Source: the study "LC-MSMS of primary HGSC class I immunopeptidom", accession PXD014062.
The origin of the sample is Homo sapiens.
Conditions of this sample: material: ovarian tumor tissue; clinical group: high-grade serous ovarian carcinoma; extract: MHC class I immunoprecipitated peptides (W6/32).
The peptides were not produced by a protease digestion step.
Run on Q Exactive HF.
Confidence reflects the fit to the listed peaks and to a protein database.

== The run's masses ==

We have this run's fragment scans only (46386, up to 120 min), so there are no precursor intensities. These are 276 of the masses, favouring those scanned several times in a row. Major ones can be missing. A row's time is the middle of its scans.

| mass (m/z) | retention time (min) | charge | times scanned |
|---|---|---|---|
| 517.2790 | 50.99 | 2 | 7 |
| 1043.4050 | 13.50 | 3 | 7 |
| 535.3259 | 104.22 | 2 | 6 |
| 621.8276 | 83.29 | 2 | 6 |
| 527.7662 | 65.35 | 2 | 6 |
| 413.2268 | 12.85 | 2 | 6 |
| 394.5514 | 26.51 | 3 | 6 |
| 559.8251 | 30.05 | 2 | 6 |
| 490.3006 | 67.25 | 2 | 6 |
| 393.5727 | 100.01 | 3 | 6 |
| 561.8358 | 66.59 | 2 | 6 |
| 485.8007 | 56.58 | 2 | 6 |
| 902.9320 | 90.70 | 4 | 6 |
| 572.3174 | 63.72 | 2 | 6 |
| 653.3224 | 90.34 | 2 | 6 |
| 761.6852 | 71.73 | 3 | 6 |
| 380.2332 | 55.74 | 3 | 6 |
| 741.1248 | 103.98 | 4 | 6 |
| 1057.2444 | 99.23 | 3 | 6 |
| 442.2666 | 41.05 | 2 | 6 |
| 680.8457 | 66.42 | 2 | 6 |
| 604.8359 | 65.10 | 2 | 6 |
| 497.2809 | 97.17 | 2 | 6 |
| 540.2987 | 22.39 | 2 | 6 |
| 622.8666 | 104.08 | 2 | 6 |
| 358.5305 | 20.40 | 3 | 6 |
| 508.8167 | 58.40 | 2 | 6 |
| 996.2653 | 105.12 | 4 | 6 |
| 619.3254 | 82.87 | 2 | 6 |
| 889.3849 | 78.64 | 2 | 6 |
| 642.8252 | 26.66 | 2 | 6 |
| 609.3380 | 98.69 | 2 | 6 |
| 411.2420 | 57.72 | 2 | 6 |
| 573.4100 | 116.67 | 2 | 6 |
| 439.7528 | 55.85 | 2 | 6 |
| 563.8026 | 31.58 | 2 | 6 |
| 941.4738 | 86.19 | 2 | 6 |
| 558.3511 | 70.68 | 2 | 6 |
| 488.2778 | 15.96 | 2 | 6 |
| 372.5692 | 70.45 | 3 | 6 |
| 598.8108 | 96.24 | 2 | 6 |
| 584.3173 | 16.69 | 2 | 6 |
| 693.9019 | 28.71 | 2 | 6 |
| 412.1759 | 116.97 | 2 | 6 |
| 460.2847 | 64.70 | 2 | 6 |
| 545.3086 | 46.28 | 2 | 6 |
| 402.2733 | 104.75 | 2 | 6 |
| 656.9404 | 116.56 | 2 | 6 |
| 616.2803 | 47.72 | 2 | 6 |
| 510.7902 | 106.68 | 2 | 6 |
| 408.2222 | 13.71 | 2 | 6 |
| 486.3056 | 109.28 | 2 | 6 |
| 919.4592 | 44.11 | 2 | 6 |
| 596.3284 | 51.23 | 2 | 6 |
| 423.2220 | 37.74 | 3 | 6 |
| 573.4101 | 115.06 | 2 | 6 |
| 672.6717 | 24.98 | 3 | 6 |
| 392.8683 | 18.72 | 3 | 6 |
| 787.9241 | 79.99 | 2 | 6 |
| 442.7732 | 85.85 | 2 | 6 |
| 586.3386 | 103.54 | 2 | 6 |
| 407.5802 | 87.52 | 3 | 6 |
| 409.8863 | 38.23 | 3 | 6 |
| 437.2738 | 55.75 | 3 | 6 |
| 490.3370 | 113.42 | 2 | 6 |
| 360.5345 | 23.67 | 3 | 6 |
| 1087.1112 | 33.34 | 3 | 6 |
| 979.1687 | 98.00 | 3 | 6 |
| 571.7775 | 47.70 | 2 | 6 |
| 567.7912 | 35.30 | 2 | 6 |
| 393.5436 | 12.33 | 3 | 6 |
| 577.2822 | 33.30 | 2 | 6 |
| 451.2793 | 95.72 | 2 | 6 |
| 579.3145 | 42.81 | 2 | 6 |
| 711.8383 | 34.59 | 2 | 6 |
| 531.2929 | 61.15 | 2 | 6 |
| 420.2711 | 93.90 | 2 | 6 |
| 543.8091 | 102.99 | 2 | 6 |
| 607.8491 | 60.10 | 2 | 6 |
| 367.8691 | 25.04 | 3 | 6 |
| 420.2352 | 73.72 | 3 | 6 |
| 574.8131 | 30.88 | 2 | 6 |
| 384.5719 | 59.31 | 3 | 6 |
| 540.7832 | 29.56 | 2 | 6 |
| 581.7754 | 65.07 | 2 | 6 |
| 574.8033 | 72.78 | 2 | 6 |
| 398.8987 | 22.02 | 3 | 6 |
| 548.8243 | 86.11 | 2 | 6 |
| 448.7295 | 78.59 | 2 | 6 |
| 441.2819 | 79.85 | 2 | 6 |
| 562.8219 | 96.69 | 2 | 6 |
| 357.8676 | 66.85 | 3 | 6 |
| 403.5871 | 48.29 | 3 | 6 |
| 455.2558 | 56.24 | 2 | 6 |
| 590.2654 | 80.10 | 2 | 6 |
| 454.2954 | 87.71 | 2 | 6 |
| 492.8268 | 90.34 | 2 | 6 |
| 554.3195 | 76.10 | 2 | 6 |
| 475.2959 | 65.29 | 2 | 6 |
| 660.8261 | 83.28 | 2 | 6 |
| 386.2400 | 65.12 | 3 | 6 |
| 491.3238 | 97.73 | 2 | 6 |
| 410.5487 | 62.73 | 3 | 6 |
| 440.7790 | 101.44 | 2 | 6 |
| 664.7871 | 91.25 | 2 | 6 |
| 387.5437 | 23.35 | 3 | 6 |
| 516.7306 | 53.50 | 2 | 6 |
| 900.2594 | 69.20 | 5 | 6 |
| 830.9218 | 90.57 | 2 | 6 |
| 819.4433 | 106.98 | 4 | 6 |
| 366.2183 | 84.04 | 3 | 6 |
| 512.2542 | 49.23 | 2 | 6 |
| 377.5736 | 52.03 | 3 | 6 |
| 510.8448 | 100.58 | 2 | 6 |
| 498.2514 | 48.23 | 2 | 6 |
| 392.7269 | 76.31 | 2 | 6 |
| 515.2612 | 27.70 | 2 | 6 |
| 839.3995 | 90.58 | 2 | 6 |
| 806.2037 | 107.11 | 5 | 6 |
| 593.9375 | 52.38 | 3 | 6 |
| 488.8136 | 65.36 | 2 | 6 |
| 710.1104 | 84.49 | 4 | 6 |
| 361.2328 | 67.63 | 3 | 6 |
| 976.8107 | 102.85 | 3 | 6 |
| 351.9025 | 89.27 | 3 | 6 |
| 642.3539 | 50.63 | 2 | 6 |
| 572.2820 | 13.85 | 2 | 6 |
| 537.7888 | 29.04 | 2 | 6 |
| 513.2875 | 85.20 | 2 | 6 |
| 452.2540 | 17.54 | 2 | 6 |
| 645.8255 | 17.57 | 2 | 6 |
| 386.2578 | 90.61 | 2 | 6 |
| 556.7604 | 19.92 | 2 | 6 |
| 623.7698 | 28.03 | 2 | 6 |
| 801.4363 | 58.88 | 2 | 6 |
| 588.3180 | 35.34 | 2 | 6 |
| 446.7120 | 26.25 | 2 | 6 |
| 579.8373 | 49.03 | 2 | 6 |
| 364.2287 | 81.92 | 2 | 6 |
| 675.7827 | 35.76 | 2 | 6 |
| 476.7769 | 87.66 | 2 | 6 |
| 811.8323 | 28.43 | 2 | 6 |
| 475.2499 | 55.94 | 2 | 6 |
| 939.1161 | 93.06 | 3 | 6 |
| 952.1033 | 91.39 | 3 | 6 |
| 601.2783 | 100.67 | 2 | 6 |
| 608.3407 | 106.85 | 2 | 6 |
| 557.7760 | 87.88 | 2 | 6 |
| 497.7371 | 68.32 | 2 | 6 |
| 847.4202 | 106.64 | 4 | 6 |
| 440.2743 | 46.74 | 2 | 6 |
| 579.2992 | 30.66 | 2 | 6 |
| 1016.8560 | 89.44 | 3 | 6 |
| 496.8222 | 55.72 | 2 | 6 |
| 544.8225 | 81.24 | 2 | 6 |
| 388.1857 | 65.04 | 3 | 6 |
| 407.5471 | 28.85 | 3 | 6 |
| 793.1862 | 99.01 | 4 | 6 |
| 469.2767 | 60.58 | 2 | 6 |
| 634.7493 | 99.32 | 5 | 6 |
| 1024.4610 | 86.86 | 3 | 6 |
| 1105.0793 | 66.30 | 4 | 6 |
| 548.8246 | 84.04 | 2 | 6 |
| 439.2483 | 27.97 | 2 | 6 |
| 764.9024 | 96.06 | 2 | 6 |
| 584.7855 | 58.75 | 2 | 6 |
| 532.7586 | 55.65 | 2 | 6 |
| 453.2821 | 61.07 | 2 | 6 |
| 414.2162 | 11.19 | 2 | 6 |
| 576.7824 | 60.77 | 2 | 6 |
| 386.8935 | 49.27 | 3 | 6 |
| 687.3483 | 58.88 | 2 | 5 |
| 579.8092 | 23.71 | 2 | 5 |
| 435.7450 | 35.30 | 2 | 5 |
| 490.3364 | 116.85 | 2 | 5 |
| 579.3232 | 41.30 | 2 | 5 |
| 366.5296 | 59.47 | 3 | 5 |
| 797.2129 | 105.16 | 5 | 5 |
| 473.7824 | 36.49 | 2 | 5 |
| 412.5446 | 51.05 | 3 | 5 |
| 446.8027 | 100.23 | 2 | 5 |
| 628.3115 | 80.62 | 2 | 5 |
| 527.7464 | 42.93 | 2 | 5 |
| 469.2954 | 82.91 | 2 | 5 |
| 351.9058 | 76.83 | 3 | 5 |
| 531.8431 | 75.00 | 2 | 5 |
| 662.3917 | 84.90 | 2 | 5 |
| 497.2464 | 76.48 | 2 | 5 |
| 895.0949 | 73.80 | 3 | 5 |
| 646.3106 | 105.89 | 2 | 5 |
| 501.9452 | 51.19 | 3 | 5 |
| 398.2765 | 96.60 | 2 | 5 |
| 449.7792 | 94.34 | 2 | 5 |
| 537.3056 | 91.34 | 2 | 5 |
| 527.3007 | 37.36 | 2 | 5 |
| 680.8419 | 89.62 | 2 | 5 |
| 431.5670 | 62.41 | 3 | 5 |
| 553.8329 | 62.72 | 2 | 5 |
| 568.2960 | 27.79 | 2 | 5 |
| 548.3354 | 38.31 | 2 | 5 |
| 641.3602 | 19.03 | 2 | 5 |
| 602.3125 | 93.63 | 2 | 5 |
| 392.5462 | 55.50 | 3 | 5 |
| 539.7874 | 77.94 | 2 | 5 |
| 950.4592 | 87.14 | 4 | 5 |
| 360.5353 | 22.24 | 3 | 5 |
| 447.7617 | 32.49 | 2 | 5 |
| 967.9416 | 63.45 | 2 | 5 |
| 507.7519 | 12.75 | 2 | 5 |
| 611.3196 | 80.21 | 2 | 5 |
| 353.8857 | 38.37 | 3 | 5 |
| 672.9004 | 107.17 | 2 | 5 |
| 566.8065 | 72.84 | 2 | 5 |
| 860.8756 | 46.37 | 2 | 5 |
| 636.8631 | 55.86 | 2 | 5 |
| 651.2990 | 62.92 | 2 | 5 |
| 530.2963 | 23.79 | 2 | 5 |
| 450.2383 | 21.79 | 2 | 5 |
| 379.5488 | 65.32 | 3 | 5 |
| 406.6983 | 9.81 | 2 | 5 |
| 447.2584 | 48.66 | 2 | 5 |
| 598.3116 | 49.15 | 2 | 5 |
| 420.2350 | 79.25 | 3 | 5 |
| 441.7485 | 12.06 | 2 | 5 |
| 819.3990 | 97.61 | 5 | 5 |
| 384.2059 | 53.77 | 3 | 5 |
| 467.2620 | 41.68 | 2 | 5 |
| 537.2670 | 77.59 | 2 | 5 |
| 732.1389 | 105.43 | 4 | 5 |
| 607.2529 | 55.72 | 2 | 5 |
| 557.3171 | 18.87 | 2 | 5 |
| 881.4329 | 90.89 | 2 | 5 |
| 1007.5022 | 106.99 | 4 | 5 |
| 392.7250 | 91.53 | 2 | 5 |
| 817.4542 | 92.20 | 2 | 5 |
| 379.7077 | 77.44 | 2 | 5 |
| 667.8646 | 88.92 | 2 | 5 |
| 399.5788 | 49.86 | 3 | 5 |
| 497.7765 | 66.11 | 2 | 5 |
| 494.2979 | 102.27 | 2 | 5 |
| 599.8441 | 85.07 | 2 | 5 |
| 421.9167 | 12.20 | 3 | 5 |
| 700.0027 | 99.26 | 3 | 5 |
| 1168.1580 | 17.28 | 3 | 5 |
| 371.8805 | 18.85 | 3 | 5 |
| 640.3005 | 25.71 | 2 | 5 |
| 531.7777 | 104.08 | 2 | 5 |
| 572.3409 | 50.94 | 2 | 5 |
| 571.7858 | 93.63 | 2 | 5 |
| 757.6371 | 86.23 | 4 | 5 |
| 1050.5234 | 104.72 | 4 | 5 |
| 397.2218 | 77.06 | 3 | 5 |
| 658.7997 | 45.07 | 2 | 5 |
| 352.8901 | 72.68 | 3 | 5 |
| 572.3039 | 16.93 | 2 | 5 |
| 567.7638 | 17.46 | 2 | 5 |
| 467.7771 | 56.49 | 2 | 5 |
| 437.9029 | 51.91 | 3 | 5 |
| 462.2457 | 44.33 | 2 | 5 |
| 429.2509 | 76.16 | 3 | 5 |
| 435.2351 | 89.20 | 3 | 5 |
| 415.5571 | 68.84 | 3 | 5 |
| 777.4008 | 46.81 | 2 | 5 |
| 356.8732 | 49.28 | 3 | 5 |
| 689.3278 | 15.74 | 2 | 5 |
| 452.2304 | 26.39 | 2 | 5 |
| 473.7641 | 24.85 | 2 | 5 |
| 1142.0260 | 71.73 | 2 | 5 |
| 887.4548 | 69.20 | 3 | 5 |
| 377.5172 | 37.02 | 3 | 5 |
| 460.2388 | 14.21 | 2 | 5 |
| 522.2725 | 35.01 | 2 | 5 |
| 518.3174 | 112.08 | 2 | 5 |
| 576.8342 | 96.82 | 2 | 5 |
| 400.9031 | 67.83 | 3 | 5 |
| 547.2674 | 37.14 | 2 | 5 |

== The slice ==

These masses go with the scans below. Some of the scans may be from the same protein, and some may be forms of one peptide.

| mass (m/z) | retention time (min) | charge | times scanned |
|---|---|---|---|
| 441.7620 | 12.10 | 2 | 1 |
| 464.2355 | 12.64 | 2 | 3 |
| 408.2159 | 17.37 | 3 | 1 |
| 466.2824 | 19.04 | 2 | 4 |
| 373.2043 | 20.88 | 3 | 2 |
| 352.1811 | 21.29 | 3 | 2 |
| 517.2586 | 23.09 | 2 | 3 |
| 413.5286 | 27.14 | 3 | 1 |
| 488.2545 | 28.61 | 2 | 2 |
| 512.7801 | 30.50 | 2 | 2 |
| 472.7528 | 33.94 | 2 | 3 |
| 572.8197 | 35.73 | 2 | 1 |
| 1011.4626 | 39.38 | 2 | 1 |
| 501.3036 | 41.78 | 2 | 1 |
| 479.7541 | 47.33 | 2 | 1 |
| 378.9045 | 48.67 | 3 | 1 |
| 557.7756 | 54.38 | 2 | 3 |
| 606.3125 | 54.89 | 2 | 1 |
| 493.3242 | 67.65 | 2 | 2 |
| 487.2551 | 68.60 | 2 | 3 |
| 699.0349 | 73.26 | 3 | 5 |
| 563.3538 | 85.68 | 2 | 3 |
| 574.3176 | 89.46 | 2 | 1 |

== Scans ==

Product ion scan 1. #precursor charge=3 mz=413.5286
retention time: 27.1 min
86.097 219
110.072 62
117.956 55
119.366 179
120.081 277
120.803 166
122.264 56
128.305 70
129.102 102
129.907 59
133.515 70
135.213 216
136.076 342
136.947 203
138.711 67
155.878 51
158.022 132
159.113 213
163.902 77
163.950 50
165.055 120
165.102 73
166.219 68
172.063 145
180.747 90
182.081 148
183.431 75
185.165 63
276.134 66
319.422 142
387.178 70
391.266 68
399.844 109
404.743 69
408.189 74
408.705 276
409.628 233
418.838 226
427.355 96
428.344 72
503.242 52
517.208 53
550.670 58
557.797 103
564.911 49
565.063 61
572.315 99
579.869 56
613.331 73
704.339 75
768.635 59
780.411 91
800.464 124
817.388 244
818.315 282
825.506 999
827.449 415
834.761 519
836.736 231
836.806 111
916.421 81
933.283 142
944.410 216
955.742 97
Assigned peaks:
y1 182.081
b2 276.134
b6(2+) 408.189
b7 944.410
a7 916.421
imm. L/I 86.097
imm. H 110.072
imm. F 120.081
imm. Y 136.076
Top hit: FQHHHQELY [0.98]

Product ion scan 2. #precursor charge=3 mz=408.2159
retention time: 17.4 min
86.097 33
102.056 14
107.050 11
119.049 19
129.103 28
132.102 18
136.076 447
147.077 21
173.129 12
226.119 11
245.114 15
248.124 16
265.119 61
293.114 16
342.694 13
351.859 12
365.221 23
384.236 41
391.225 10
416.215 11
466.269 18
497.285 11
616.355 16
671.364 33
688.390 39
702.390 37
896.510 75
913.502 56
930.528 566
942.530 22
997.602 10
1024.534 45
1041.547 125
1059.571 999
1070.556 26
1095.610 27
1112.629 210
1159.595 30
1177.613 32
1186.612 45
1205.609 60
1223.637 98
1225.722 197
Assigned peaks:
y5 688.390
y7 930.528
y8 1059.571
b2 293.114
y5-17 671.364
y7-17 913.502
b8-17 1024.534
a2 265.119
imm. E 102.056
imm. Y 136.076
Top hit: YENKPRRPY [0.98]

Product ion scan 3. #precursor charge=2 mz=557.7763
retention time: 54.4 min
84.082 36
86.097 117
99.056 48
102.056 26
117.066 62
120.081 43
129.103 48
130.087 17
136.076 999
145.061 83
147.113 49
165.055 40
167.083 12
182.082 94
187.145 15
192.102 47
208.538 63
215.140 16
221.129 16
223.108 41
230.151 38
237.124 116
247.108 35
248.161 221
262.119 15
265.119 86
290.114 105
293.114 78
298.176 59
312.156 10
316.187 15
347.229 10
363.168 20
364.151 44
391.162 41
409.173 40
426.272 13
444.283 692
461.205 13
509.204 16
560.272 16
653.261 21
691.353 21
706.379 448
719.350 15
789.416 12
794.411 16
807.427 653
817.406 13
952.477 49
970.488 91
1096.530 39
Assigned peaks:
y1 147.113
y2 248.161
y3 347.229
y4 444.283
y6 706.379
y7 807.427
y8 970.488
b2 145.061
b4 409.173
y1-18 129.103
y1-17 130.087
y2-18 230.151
y4-18 426.272
y7-18 789.416
y8-18 952.477
b3-18 290.114
b4-18 391.162
b6-18 653.261
a2 117.066
internal YT-28 237.124
internal YT-18 247.108
internal YT 265.119
internal PVT 298.176
internal DPV 312.156
internal TFD 364.151
internal TFDP 461.205
imm. K-17 84.082
imm. F 120.081
imm. Y 136.076
Top hit: GSYTFDPVTK [0.99]

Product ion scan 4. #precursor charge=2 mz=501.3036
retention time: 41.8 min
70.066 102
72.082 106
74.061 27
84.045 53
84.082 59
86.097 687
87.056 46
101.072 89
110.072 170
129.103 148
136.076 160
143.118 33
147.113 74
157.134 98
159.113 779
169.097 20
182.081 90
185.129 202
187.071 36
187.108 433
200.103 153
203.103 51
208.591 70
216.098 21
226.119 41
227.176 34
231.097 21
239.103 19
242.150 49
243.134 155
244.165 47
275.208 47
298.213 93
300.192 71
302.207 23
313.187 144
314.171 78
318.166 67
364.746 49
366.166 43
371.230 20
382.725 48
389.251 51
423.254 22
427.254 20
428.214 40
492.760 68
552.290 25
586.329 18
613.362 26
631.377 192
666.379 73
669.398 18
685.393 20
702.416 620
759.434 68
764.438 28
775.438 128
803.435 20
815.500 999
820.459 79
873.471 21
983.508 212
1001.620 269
Assigned peaks:
y1 147.113
y2 275.208
y3 389.251
y5 631.377
y6 702.416
y7 815.500
b2 187.108
b3 300.192
b4 371.230
b6 613.362
y1-18 129.103
y6-17 685.393
b2-18 169.097
a2 159.113
internal IA-28 157.134
internal IA 185.129
internal EL 243.134
internal IAE 314.171
internal IAEL 427.254
internal AELN 428.214
imm. V 72.082
imm. E-18 84.045
imm. K-17 84.082
imm. L/I 86.097
imm. N 87.056
Top hit: SVIAELNKK [0.99]

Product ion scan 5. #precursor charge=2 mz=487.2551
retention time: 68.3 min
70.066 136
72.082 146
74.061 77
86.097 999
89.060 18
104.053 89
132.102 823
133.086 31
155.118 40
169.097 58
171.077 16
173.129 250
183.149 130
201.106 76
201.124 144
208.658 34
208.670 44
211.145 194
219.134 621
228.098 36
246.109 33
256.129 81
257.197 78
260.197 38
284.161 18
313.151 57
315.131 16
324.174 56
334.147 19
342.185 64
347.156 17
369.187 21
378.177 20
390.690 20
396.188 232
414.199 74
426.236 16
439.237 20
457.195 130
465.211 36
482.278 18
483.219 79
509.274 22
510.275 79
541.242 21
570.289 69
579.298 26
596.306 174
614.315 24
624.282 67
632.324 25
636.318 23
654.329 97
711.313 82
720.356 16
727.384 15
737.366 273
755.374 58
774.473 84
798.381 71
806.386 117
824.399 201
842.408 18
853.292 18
Assigned peaks:
y1 132.102
y2 219.134
y7 632.324
b2 211.145
b3 342.185
b4 439.237
b5 510.275
b7 654.329
b8 755.374
b9 842.408
y2-18 201.124
y7-18 614.315
b3-18 324.174
b6-18 579.298
b7-18 636.318
b8-18 737.366
b9-18 824.399
a2 183.149
a5 482.278
a8 727.384
internal PA 169.097
internal SGT-18 228.098
internal SGT 246.109
internal PAS 256.129
internal PASG 313.151
internal PASGT 414.199
internal PMPASG 541.242
imm. P 70.066
imm. T 74.061
imm. L/I 86.097
imm. M 104.053
Top hit: LPMPASGTSL [0.99]

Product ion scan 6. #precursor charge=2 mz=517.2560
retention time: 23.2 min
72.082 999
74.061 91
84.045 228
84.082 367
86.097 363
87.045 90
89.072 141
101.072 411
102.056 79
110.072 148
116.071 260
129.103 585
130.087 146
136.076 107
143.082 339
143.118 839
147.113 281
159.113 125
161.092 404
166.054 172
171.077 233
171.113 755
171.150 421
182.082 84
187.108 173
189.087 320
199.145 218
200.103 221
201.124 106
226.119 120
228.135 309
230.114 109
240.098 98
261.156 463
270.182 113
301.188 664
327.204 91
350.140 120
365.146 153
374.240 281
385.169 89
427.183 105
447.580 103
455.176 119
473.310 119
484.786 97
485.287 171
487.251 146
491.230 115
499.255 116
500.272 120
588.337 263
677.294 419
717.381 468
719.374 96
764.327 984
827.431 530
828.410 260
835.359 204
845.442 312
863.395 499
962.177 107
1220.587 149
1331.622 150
Assigned peaks:
y1 147.113
y3 301.188
y5 491.230
y7 677.294
y8 764.327
y9 863.395
b2 171.113
b3 270.182
y1-18 129.103
y1-17 130.087
y2-17 187.108
a2 143.118
imm. V 72.082
imm. E-18 84.045
imm. K-17 84.082
imm. E 102.056
Top hit: AVVSGESCPGK [0.90]
Probably co-isolated: STQEDVINK (2+, m/z 517.26): b2 189.087, y2 261.156, y3 374.240, y4 473.310, y5 588.337, y6 717.381, y7 845.442

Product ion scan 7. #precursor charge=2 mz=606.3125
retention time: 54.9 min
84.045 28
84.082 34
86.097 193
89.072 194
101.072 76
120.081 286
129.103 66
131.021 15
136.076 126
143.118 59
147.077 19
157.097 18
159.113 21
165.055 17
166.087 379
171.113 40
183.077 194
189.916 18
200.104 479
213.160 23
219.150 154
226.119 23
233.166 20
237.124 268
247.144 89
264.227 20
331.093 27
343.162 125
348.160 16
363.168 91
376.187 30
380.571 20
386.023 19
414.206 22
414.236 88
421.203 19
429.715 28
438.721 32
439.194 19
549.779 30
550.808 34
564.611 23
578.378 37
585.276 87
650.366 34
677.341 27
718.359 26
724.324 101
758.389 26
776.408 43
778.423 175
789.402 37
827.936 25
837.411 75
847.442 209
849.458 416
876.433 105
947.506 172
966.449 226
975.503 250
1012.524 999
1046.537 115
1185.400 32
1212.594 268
Assigned peaks:
y1 166.087
y2 237.124
y6 650.366
y7 778.423
y8 849.458
y9 1012.524
b2 200.104
b3 363.168
b6 718.359
b7 789.402
b8 876.433
b8(2+) 438.721
b9 975.503
b10 1046.537
b2-17 183.077
b8-18(2+) 429.715
a9 947.506
internal VA-28 143.118
internal VA 171.113
imm. Q-17 84.045
imm. Q 101.072
imm. F 120.081
imm. Y 136.076
Top hit: AQYAQRASVAF [0.99]

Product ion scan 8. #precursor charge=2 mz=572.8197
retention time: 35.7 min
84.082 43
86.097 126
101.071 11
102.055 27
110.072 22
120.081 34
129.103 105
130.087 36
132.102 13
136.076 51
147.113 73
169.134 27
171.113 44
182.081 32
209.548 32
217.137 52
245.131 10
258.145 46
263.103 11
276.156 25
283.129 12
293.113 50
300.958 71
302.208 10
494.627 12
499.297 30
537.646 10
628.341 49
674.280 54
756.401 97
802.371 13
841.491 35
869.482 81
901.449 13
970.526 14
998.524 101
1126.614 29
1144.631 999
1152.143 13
Assigned peaks:
y1 147.113
y2 276.156
b4 499.297
b5 628.341
b6 756.401
b7 869.482
b8 998.524
y1-18 129.103
y1-17 130.087
y2-18 258.145
y8-18 970.526
a7 841.491
parent 1144.631
imm. K-17 84.082
imm. L/I 86.097
imm. Q 101.071
imm. E 102.055
Top hit: RTLQEQLEK [0.99]

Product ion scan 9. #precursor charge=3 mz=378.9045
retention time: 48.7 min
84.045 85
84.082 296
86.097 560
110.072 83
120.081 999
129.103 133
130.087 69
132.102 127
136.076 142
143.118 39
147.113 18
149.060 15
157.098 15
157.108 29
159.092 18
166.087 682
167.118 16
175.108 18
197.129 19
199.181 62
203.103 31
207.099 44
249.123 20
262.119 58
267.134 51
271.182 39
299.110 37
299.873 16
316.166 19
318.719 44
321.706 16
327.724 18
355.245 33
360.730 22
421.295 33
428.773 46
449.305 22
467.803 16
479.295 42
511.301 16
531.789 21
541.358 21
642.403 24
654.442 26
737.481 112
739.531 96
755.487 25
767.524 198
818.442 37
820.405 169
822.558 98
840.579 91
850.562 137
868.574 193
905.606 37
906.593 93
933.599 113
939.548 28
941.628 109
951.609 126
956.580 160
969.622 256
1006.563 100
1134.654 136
Assigned peaks:
y1 166.087
y2 267.134
b4 541.358
b4(2+) 271.182
b5 654.442
b5(2+) 327.724
b6 767.524
b7 868.574
b8 969.622
y2-18 249.123
b5-18(2+) 318.719
b7-18 850.562
b8-18 951.609
a6 739.531
a7 840.579
a8 941.628
internal TT-28 175.108
internal TT 203.103
imm. Q-17 84.045
imm. K-17 84.082
imm. L/I 86.097
imm. F 120.081
Top hit: RQKKLLTTF [0.99]

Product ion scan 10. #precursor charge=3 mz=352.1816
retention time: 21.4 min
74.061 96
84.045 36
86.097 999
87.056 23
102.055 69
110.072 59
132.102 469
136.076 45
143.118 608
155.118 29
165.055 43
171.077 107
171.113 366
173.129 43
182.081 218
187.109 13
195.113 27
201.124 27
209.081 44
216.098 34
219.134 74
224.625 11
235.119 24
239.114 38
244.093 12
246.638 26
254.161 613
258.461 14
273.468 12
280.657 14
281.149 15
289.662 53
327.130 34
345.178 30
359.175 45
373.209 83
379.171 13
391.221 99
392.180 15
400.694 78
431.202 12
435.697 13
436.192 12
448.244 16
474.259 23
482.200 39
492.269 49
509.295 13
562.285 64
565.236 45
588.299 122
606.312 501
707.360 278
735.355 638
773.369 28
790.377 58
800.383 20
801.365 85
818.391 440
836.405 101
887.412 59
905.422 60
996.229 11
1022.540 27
Assigned peaks:
y1 132.102
y2 219.134
b2 254.161
b3 391.221
b4 492.269
b4(2+) 246.638
b5 606.312
b6 735.355
b7 836.405
y2-18 201.124
b3-18 373.209
b3-18(2+) 187.109
b4-18 474.259
b5-18 588.299
b6-18(2+) 359.175
b7-18 818.391
b8-18 905.422
a6 707.360
internal TN 216.098
internal PH 235.119
internal HT 239.114
internal NE 244.093
internal HTNE 482.200
imm. T 74.061
imm. E-18 84.045
imm. L/I 86.097
imm. N 87.056
imm. E 102.055
imm. H 110.072
Top hit: RPHTNETSL [0.99]

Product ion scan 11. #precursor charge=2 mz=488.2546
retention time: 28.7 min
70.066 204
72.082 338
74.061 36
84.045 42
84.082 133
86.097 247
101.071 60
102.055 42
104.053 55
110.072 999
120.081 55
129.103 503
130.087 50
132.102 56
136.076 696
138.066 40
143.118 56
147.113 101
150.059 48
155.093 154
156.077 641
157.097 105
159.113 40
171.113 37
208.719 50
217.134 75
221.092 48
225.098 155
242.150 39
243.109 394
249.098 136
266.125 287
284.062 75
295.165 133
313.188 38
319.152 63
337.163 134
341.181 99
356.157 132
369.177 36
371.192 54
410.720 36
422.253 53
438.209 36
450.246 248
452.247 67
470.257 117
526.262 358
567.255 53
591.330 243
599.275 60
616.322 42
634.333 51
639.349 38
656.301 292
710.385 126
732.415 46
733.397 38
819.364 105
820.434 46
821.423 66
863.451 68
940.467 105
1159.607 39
Assigned peaks:
y1 156.077
y2 243.109
y5 526.262
y6 639.349
y7 710.385
b2 266.125
b3 337.163
b4 450.246
b6 634.333
b7 733.397
b8 820.434
b8(2+) 410.720
y1-18 138.066
y2-18 225.098
y8-17 821.423
b2-17 249.098
b3-18 319.152
b6-18 616.322
a4 422.253
internal QAL 313.188
internal PSVS 371.192
imm. P 70.066
imm. V 72.082
imm. Q-17 84.045
imm. L/I 86.097
imm. Q 101.071
imm. H 110.072
Top hit: HQALPSVSH [0.99]

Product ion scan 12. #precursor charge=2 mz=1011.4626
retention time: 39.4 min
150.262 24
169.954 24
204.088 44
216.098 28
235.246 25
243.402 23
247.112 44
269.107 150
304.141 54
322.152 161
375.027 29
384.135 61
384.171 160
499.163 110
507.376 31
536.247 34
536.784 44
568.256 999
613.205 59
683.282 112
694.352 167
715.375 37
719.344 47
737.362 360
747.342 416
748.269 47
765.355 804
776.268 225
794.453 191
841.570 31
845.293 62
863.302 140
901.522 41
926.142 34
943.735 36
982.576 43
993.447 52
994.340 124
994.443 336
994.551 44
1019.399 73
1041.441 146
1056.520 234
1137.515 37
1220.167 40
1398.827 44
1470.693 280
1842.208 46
Assigned peaks: -
Top hit: not identified

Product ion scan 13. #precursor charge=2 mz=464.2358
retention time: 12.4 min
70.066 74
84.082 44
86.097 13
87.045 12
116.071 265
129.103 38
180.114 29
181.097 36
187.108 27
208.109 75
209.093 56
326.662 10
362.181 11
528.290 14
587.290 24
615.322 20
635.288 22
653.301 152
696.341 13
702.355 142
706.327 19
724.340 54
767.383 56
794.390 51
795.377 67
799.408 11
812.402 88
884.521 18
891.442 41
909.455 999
Assigned peaks:
y1 116.071
y2 187.108
y5 528.290
y6 615.322
y7 702.355
y8 799.408
b8 812.402
b2-18 208.109
b2-17 209.093
b6-17 653.301
b6-18(2+) 326.662
b7-17 724.340
b7-18(2+) 362.181
b8-18 794.390
b8-17 795.377
imm. P 70.066
Top hit: QPSSNRAAP [0.99]

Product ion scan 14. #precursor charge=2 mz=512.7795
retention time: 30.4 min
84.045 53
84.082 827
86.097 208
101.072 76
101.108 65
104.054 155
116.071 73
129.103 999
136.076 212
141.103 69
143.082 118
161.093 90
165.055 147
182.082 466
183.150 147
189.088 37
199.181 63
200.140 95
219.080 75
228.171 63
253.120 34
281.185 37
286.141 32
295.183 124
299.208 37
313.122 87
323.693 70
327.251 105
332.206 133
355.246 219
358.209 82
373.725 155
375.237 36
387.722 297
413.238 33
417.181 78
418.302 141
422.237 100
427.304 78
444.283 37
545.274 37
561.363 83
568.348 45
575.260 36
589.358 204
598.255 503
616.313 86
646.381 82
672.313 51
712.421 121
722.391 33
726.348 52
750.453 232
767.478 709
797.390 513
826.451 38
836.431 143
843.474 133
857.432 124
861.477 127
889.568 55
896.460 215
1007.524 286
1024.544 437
Assigned peaks:
y1 182.082
y2 313.122
y5 598.255
y6 726.348
y7 797.390
y8 896.460
b2 228.171
b3 299.208
b4 427.304
b8 843.474
b8(2+) 422.237
b8-17 826.451
b8-18(2+) 413.238
a1 101.108
internal PTS 286.141
internal PTSM 417.181
imm. K-17 84.082
imm. M 104.054
imm. Y 136.076
Top hit: KVAKPTSMY [0.99]
Probably co-isolated: RVVPHGQSF (2+, m/z 513.78): y2 253.120, b3 355.246, y5 575.260, b5 589.358, b6 646.381, y6 672.313

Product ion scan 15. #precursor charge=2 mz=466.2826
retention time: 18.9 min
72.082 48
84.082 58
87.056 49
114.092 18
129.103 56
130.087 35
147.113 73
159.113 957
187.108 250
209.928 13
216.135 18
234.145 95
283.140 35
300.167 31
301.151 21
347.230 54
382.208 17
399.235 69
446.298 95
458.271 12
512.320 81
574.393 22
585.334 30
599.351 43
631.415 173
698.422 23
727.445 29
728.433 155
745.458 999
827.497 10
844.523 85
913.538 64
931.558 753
Assigned peaks:
y1 147.113
y2 234.145
y3 347.230
y4 446.298
y5 574.393
y6 631.415
y7 745.458
y8 844.523
b2 187.108
b3 301.151
b6 585.334
b7 698.422
y1-18 129.103
y1-17 130.087
y2-18 216.135
y7-18 727.445
y7-17 728.433
y8-17 827.497
b3-18 283.140
a2 159.113
parent 931.558
internal NGK 300.167
internal VNGK 399.235
imm. V 72.082
imm. K-17 84.082
imm. N 87.056
Top hit: SVNGKVLSK [0.99]

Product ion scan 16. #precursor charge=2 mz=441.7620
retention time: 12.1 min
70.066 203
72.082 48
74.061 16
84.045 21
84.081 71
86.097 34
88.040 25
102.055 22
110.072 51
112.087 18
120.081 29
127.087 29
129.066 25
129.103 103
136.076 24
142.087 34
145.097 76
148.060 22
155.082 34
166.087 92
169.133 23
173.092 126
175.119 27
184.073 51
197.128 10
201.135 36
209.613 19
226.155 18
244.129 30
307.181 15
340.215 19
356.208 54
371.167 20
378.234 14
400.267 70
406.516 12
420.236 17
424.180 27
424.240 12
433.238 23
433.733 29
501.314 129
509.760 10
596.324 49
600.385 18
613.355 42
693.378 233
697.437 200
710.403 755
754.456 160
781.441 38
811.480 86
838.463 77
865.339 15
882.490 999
Assigned peaks:
y3 400.267
y4 501.314
y5 600.385
y6 697.437
y7 754.456
y8 811.480
b2 129.066
y1-18 129.103
y6-18(2+) 340.215
imm. P 70.066
imm. V 72.082
imm. T 74.061
imm. K-17 84.081
imm. R-17 112.087
Top hit: AGGPVTPRK [0.99]

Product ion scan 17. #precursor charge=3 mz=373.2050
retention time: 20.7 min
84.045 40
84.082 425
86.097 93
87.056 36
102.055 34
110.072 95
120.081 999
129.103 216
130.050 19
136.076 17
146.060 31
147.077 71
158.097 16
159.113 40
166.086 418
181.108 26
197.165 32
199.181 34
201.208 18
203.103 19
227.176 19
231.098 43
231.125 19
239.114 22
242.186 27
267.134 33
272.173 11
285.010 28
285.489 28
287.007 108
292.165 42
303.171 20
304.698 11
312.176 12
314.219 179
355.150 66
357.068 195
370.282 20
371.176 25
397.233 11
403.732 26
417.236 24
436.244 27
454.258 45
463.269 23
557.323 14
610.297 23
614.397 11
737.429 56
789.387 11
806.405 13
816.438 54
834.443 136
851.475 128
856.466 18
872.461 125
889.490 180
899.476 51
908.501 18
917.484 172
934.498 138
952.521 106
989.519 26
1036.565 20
Assigned peaks:
y1 166.086
y2 267.134
b2 242.186
b3 370.282
b5(2+) 304.698
b6 737.429
b7 851.475
b8 952.521
b7-17 834.443
b7-18(2+) 417.236
internal TE-28 203.103
internal TE 231.098
internal HT 239.114
imm. E-18 84.045
imm. K-17 84.082
imm. L/I 86.097
imm. N 87.056
imm. E 102.055
imm. H 110.072
imm. F 120.081
Top hit: KLKHTENTF [0.99]

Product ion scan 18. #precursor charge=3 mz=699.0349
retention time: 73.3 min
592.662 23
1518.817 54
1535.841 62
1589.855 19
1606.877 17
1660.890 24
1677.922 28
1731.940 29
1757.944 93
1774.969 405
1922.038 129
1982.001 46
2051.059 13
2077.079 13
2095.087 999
Assigned peaks:
y15 1535.841
y16 1606.877
y17 1677.922
y18 1774.969
y19 1922.038
y15-17 1518.817
y16-17 1589.855
y17-17 1660.890
y18-17 1757.944
parent 2095.087
Top hit: [Acetyl]-MFPAAPSPRTPGTGSRRGPL [0.90]

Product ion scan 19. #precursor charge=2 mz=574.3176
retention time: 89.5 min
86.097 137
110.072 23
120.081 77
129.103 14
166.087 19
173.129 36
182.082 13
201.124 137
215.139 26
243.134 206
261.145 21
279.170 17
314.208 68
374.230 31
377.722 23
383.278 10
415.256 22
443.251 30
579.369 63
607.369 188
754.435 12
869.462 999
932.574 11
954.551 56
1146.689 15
Assigned peaks:
y1 166.087
y2 279.170
b3 383.278
b5 607.369
b6 754.435
b6(2+) 377.722
b7 869.462
internal IS-28 173.129
internal IS 201.124
internal IIS 314.208
imm. L/I 86.097
imm. H 110.072
imm. F 120.081
Top hit: RIISHFDIF [0.99]

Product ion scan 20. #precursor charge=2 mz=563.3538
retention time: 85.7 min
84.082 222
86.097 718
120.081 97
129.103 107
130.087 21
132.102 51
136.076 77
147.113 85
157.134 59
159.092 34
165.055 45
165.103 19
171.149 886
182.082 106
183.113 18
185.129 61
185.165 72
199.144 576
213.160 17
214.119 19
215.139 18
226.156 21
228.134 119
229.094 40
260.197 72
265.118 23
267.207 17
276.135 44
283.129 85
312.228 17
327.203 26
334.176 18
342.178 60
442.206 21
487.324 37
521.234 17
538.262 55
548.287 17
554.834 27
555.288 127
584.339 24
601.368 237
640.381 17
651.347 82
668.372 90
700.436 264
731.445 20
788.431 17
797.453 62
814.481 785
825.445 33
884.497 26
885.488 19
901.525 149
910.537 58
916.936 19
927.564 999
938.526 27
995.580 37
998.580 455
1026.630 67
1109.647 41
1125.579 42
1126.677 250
Assigned peaks:
y1 147.113
y2 260.197
y4 487.324
y5 601.368
y6 700.436
y7 814.481
y8 927.564
y9 1026.630
b2 199.144
b3 312.228
y1-18 129.103
y1-17 130.087
y5-17 584.339
y7-17 797.453
y8-17 910.537
a2 171.149
internal VI-28 185.165
internal VI 213.160
internal NV 214.119
internal IN 228.134
internal NN 229.094
internal VIN 327.203
internal NNI 342.178
internal NVNN 442.206
imm. K-17 84.082
imm. L/I 86.097
Top hit: VVINVNNILK [0.99]

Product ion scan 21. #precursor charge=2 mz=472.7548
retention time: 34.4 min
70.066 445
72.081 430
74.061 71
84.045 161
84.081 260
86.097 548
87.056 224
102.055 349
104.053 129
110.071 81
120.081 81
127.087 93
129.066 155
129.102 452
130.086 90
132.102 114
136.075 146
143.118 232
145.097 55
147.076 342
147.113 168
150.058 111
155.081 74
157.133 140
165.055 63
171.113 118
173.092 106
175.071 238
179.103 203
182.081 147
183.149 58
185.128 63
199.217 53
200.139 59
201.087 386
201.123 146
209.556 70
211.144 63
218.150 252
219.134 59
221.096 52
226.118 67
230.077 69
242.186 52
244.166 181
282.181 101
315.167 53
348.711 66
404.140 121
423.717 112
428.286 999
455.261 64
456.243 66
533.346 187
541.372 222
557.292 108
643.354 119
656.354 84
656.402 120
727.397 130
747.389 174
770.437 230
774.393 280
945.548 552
Assigned peaks:
y1 147.113
y2 218.150
y4 428.286
y5 541.372
y6 656.402
y7 770.437
b2 175.071
b4 404.140
y1-18 129.102
y1-17 130.086
y2-18 200.139
y2-17 201.123
a2 147.076
internal PIA 282.181
imm. P 70.066
imm. K-17 84.081
imm. L/I 86.097
imm. N 87.056
Top hit: SSNDIPIAK [0.99]

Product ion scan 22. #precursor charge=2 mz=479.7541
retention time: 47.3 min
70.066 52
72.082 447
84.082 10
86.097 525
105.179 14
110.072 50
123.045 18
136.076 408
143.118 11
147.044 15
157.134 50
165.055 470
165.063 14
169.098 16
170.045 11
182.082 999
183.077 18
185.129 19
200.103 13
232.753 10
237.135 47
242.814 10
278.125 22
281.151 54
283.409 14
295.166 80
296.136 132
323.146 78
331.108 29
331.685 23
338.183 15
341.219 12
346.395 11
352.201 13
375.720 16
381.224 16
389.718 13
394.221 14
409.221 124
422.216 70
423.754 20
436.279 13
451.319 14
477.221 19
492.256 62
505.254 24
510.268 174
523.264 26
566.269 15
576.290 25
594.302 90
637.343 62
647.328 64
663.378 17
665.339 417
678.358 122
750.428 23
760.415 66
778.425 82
Assigned peaks:
y1 182.082
y2 281.151
y6 663.378
b3 296.136
b4 409.221
b5 510.268
b7 678.358
b3-18 278.125
b5-18 492.256
a4 381.224
internal PA 169.098
internal SHL 338.183
internal HLT 352.201
imm. P 70.066
imm. V 72.082
imm. L/I 86.097
imm. H 110.072
imm. Y 136.076
Top hit: ASHLTPAVY [0.99]
Probably co-isolated: GQHVTAALY (2+, m/z 480.25): y2 295.166, b3 323.146, b4 422.216, b5 523.264, b6 594.302, b7 665.339, b8 778.425

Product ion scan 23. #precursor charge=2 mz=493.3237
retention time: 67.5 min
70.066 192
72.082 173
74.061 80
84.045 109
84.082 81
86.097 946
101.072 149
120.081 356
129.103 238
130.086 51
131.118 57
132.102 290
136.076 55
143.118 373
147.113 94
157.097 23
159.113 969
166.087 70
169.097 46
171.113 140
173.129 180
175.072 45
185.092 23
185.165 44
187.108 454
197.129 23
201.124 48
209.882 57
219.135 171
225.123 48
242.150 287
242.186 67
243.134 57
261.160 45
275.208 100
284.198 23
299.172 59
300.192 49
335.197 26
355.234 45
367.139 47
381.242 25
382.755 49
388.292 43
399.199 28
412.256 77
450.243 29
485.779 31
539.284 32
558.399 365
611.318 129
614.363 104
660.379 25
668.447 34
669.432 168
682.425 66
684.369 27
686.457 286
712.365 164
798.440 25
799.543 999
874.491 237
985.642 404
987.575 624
Assigned peaks:
y1 147.113
y2 275.208
y3 388.292
y5 558.399
y6 686.457
y7 799.543
b2 187.108
b3 300.192
y1-18 129.103
y1-17 130.086
y6-17 669.432
b2-18 169.097
a2 159.113
parent 985.642
internal GL-28 143.118
internal GL 171.113
internal LQ 242.150
internal LK 242.186
internal GLL 284.198
internal LQG 299.172
internal LQGL 412.256
imm. V 72.082
imm. Q-17 84.045
imm. K-17 84.082
imm. L/I 86.097
imm. Q 101.072
Top hit: SVLQGLLKK [0.99]

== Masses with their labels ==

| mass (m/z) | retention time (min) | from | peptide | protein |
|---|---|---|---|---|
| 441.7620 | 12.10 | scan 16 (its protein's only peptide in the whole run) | AGGPVTPRK | PDE6G (rests on one peptide) |
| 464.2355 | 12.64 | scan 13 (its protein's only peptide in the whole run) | QPSSNRAAP | CAMKK2 (rests on one peptide) |
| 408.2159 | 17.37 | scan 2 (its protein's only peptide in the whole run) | YENKPRRPY | NTS (rests on one peptide) |
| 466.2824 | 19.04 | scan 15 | SVNGKVLSK | NOMO1 (or a close relative) |
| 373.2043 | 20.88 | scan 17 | KLKHTENTF | CALD1 |
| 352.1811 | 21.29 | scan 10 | RPHTNETSL | MCC |
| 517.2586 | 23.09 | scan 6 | AVVSGESCPGK | NOMO1 (or a close relative) |
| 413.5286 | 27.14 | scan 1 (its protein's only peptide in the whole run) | FQHHHQELY | HOXC4 (rests on one peptide) |
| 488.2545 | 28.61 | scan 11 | HQALPSVSH | PDE12 |
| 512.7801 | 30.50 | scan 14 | KVAKPTSMY | DLG1 |
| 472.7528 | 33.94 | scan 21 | SSNDIPIAK | MCC |
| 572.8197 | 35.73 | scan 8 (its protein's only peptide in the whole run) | RTLQEQLEK | PNN (rests on one peptide) |
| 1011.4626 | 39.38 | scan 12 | unknown | - |
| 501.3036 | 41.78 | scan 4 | SVIAELNKK | MCC |
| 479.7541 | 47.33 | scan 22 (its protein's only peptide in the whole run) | ASHLTPAVY | CKMT1A (rests on one peptide) |
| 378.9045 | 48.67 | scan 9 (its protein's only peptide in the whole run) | RQKKLLTTF | TUT4 (rests on one peptide) |
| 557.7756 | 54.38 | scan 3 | GSYTFDPVTK | AP3M1 |
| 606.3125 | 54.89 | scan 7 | AQYAQRASVAF | DIS3 |
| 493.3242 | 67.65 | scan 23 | SVLQGLLKK | ZMIZ1 (or a close relative) |
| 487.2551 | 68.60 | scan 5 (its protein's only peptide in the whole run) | LPMPASGTSL | GRB7 (rests on one peptide) |
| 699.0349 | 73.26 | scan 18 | [Acetyl]-MFPAAPSPRTPGTGSRRGPL | NUP133 |
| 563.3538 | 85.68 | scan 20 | VVINVNNILK | NUP133 |
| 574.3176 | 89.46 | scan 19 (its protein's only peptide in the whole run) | RIISHFDIF | PTDSS1 (rests on one peptide) |

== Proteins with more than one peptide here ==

- Scans 4, 10 and 21: 3 peptides of Colorectal mutant cancer protein (MCC, P23508). These scans cover residues 87-95, 317-325 and 821-829 of its 829 residues.
- Scans 6 and 15: 2 peptides of BOS complex subunit NOMO1 (NOMO1, Q15155). These scans cover residues 130-138 and 781-791 of its 1222 residues. Each could also come from a close relative.
- Scans 18 and 20: 2 peptides of Nuclear pore complex protein Nup133 (NUP133, Q8WUM0). These scans cover residues 1-20 and 724-733 of its 1156 residues.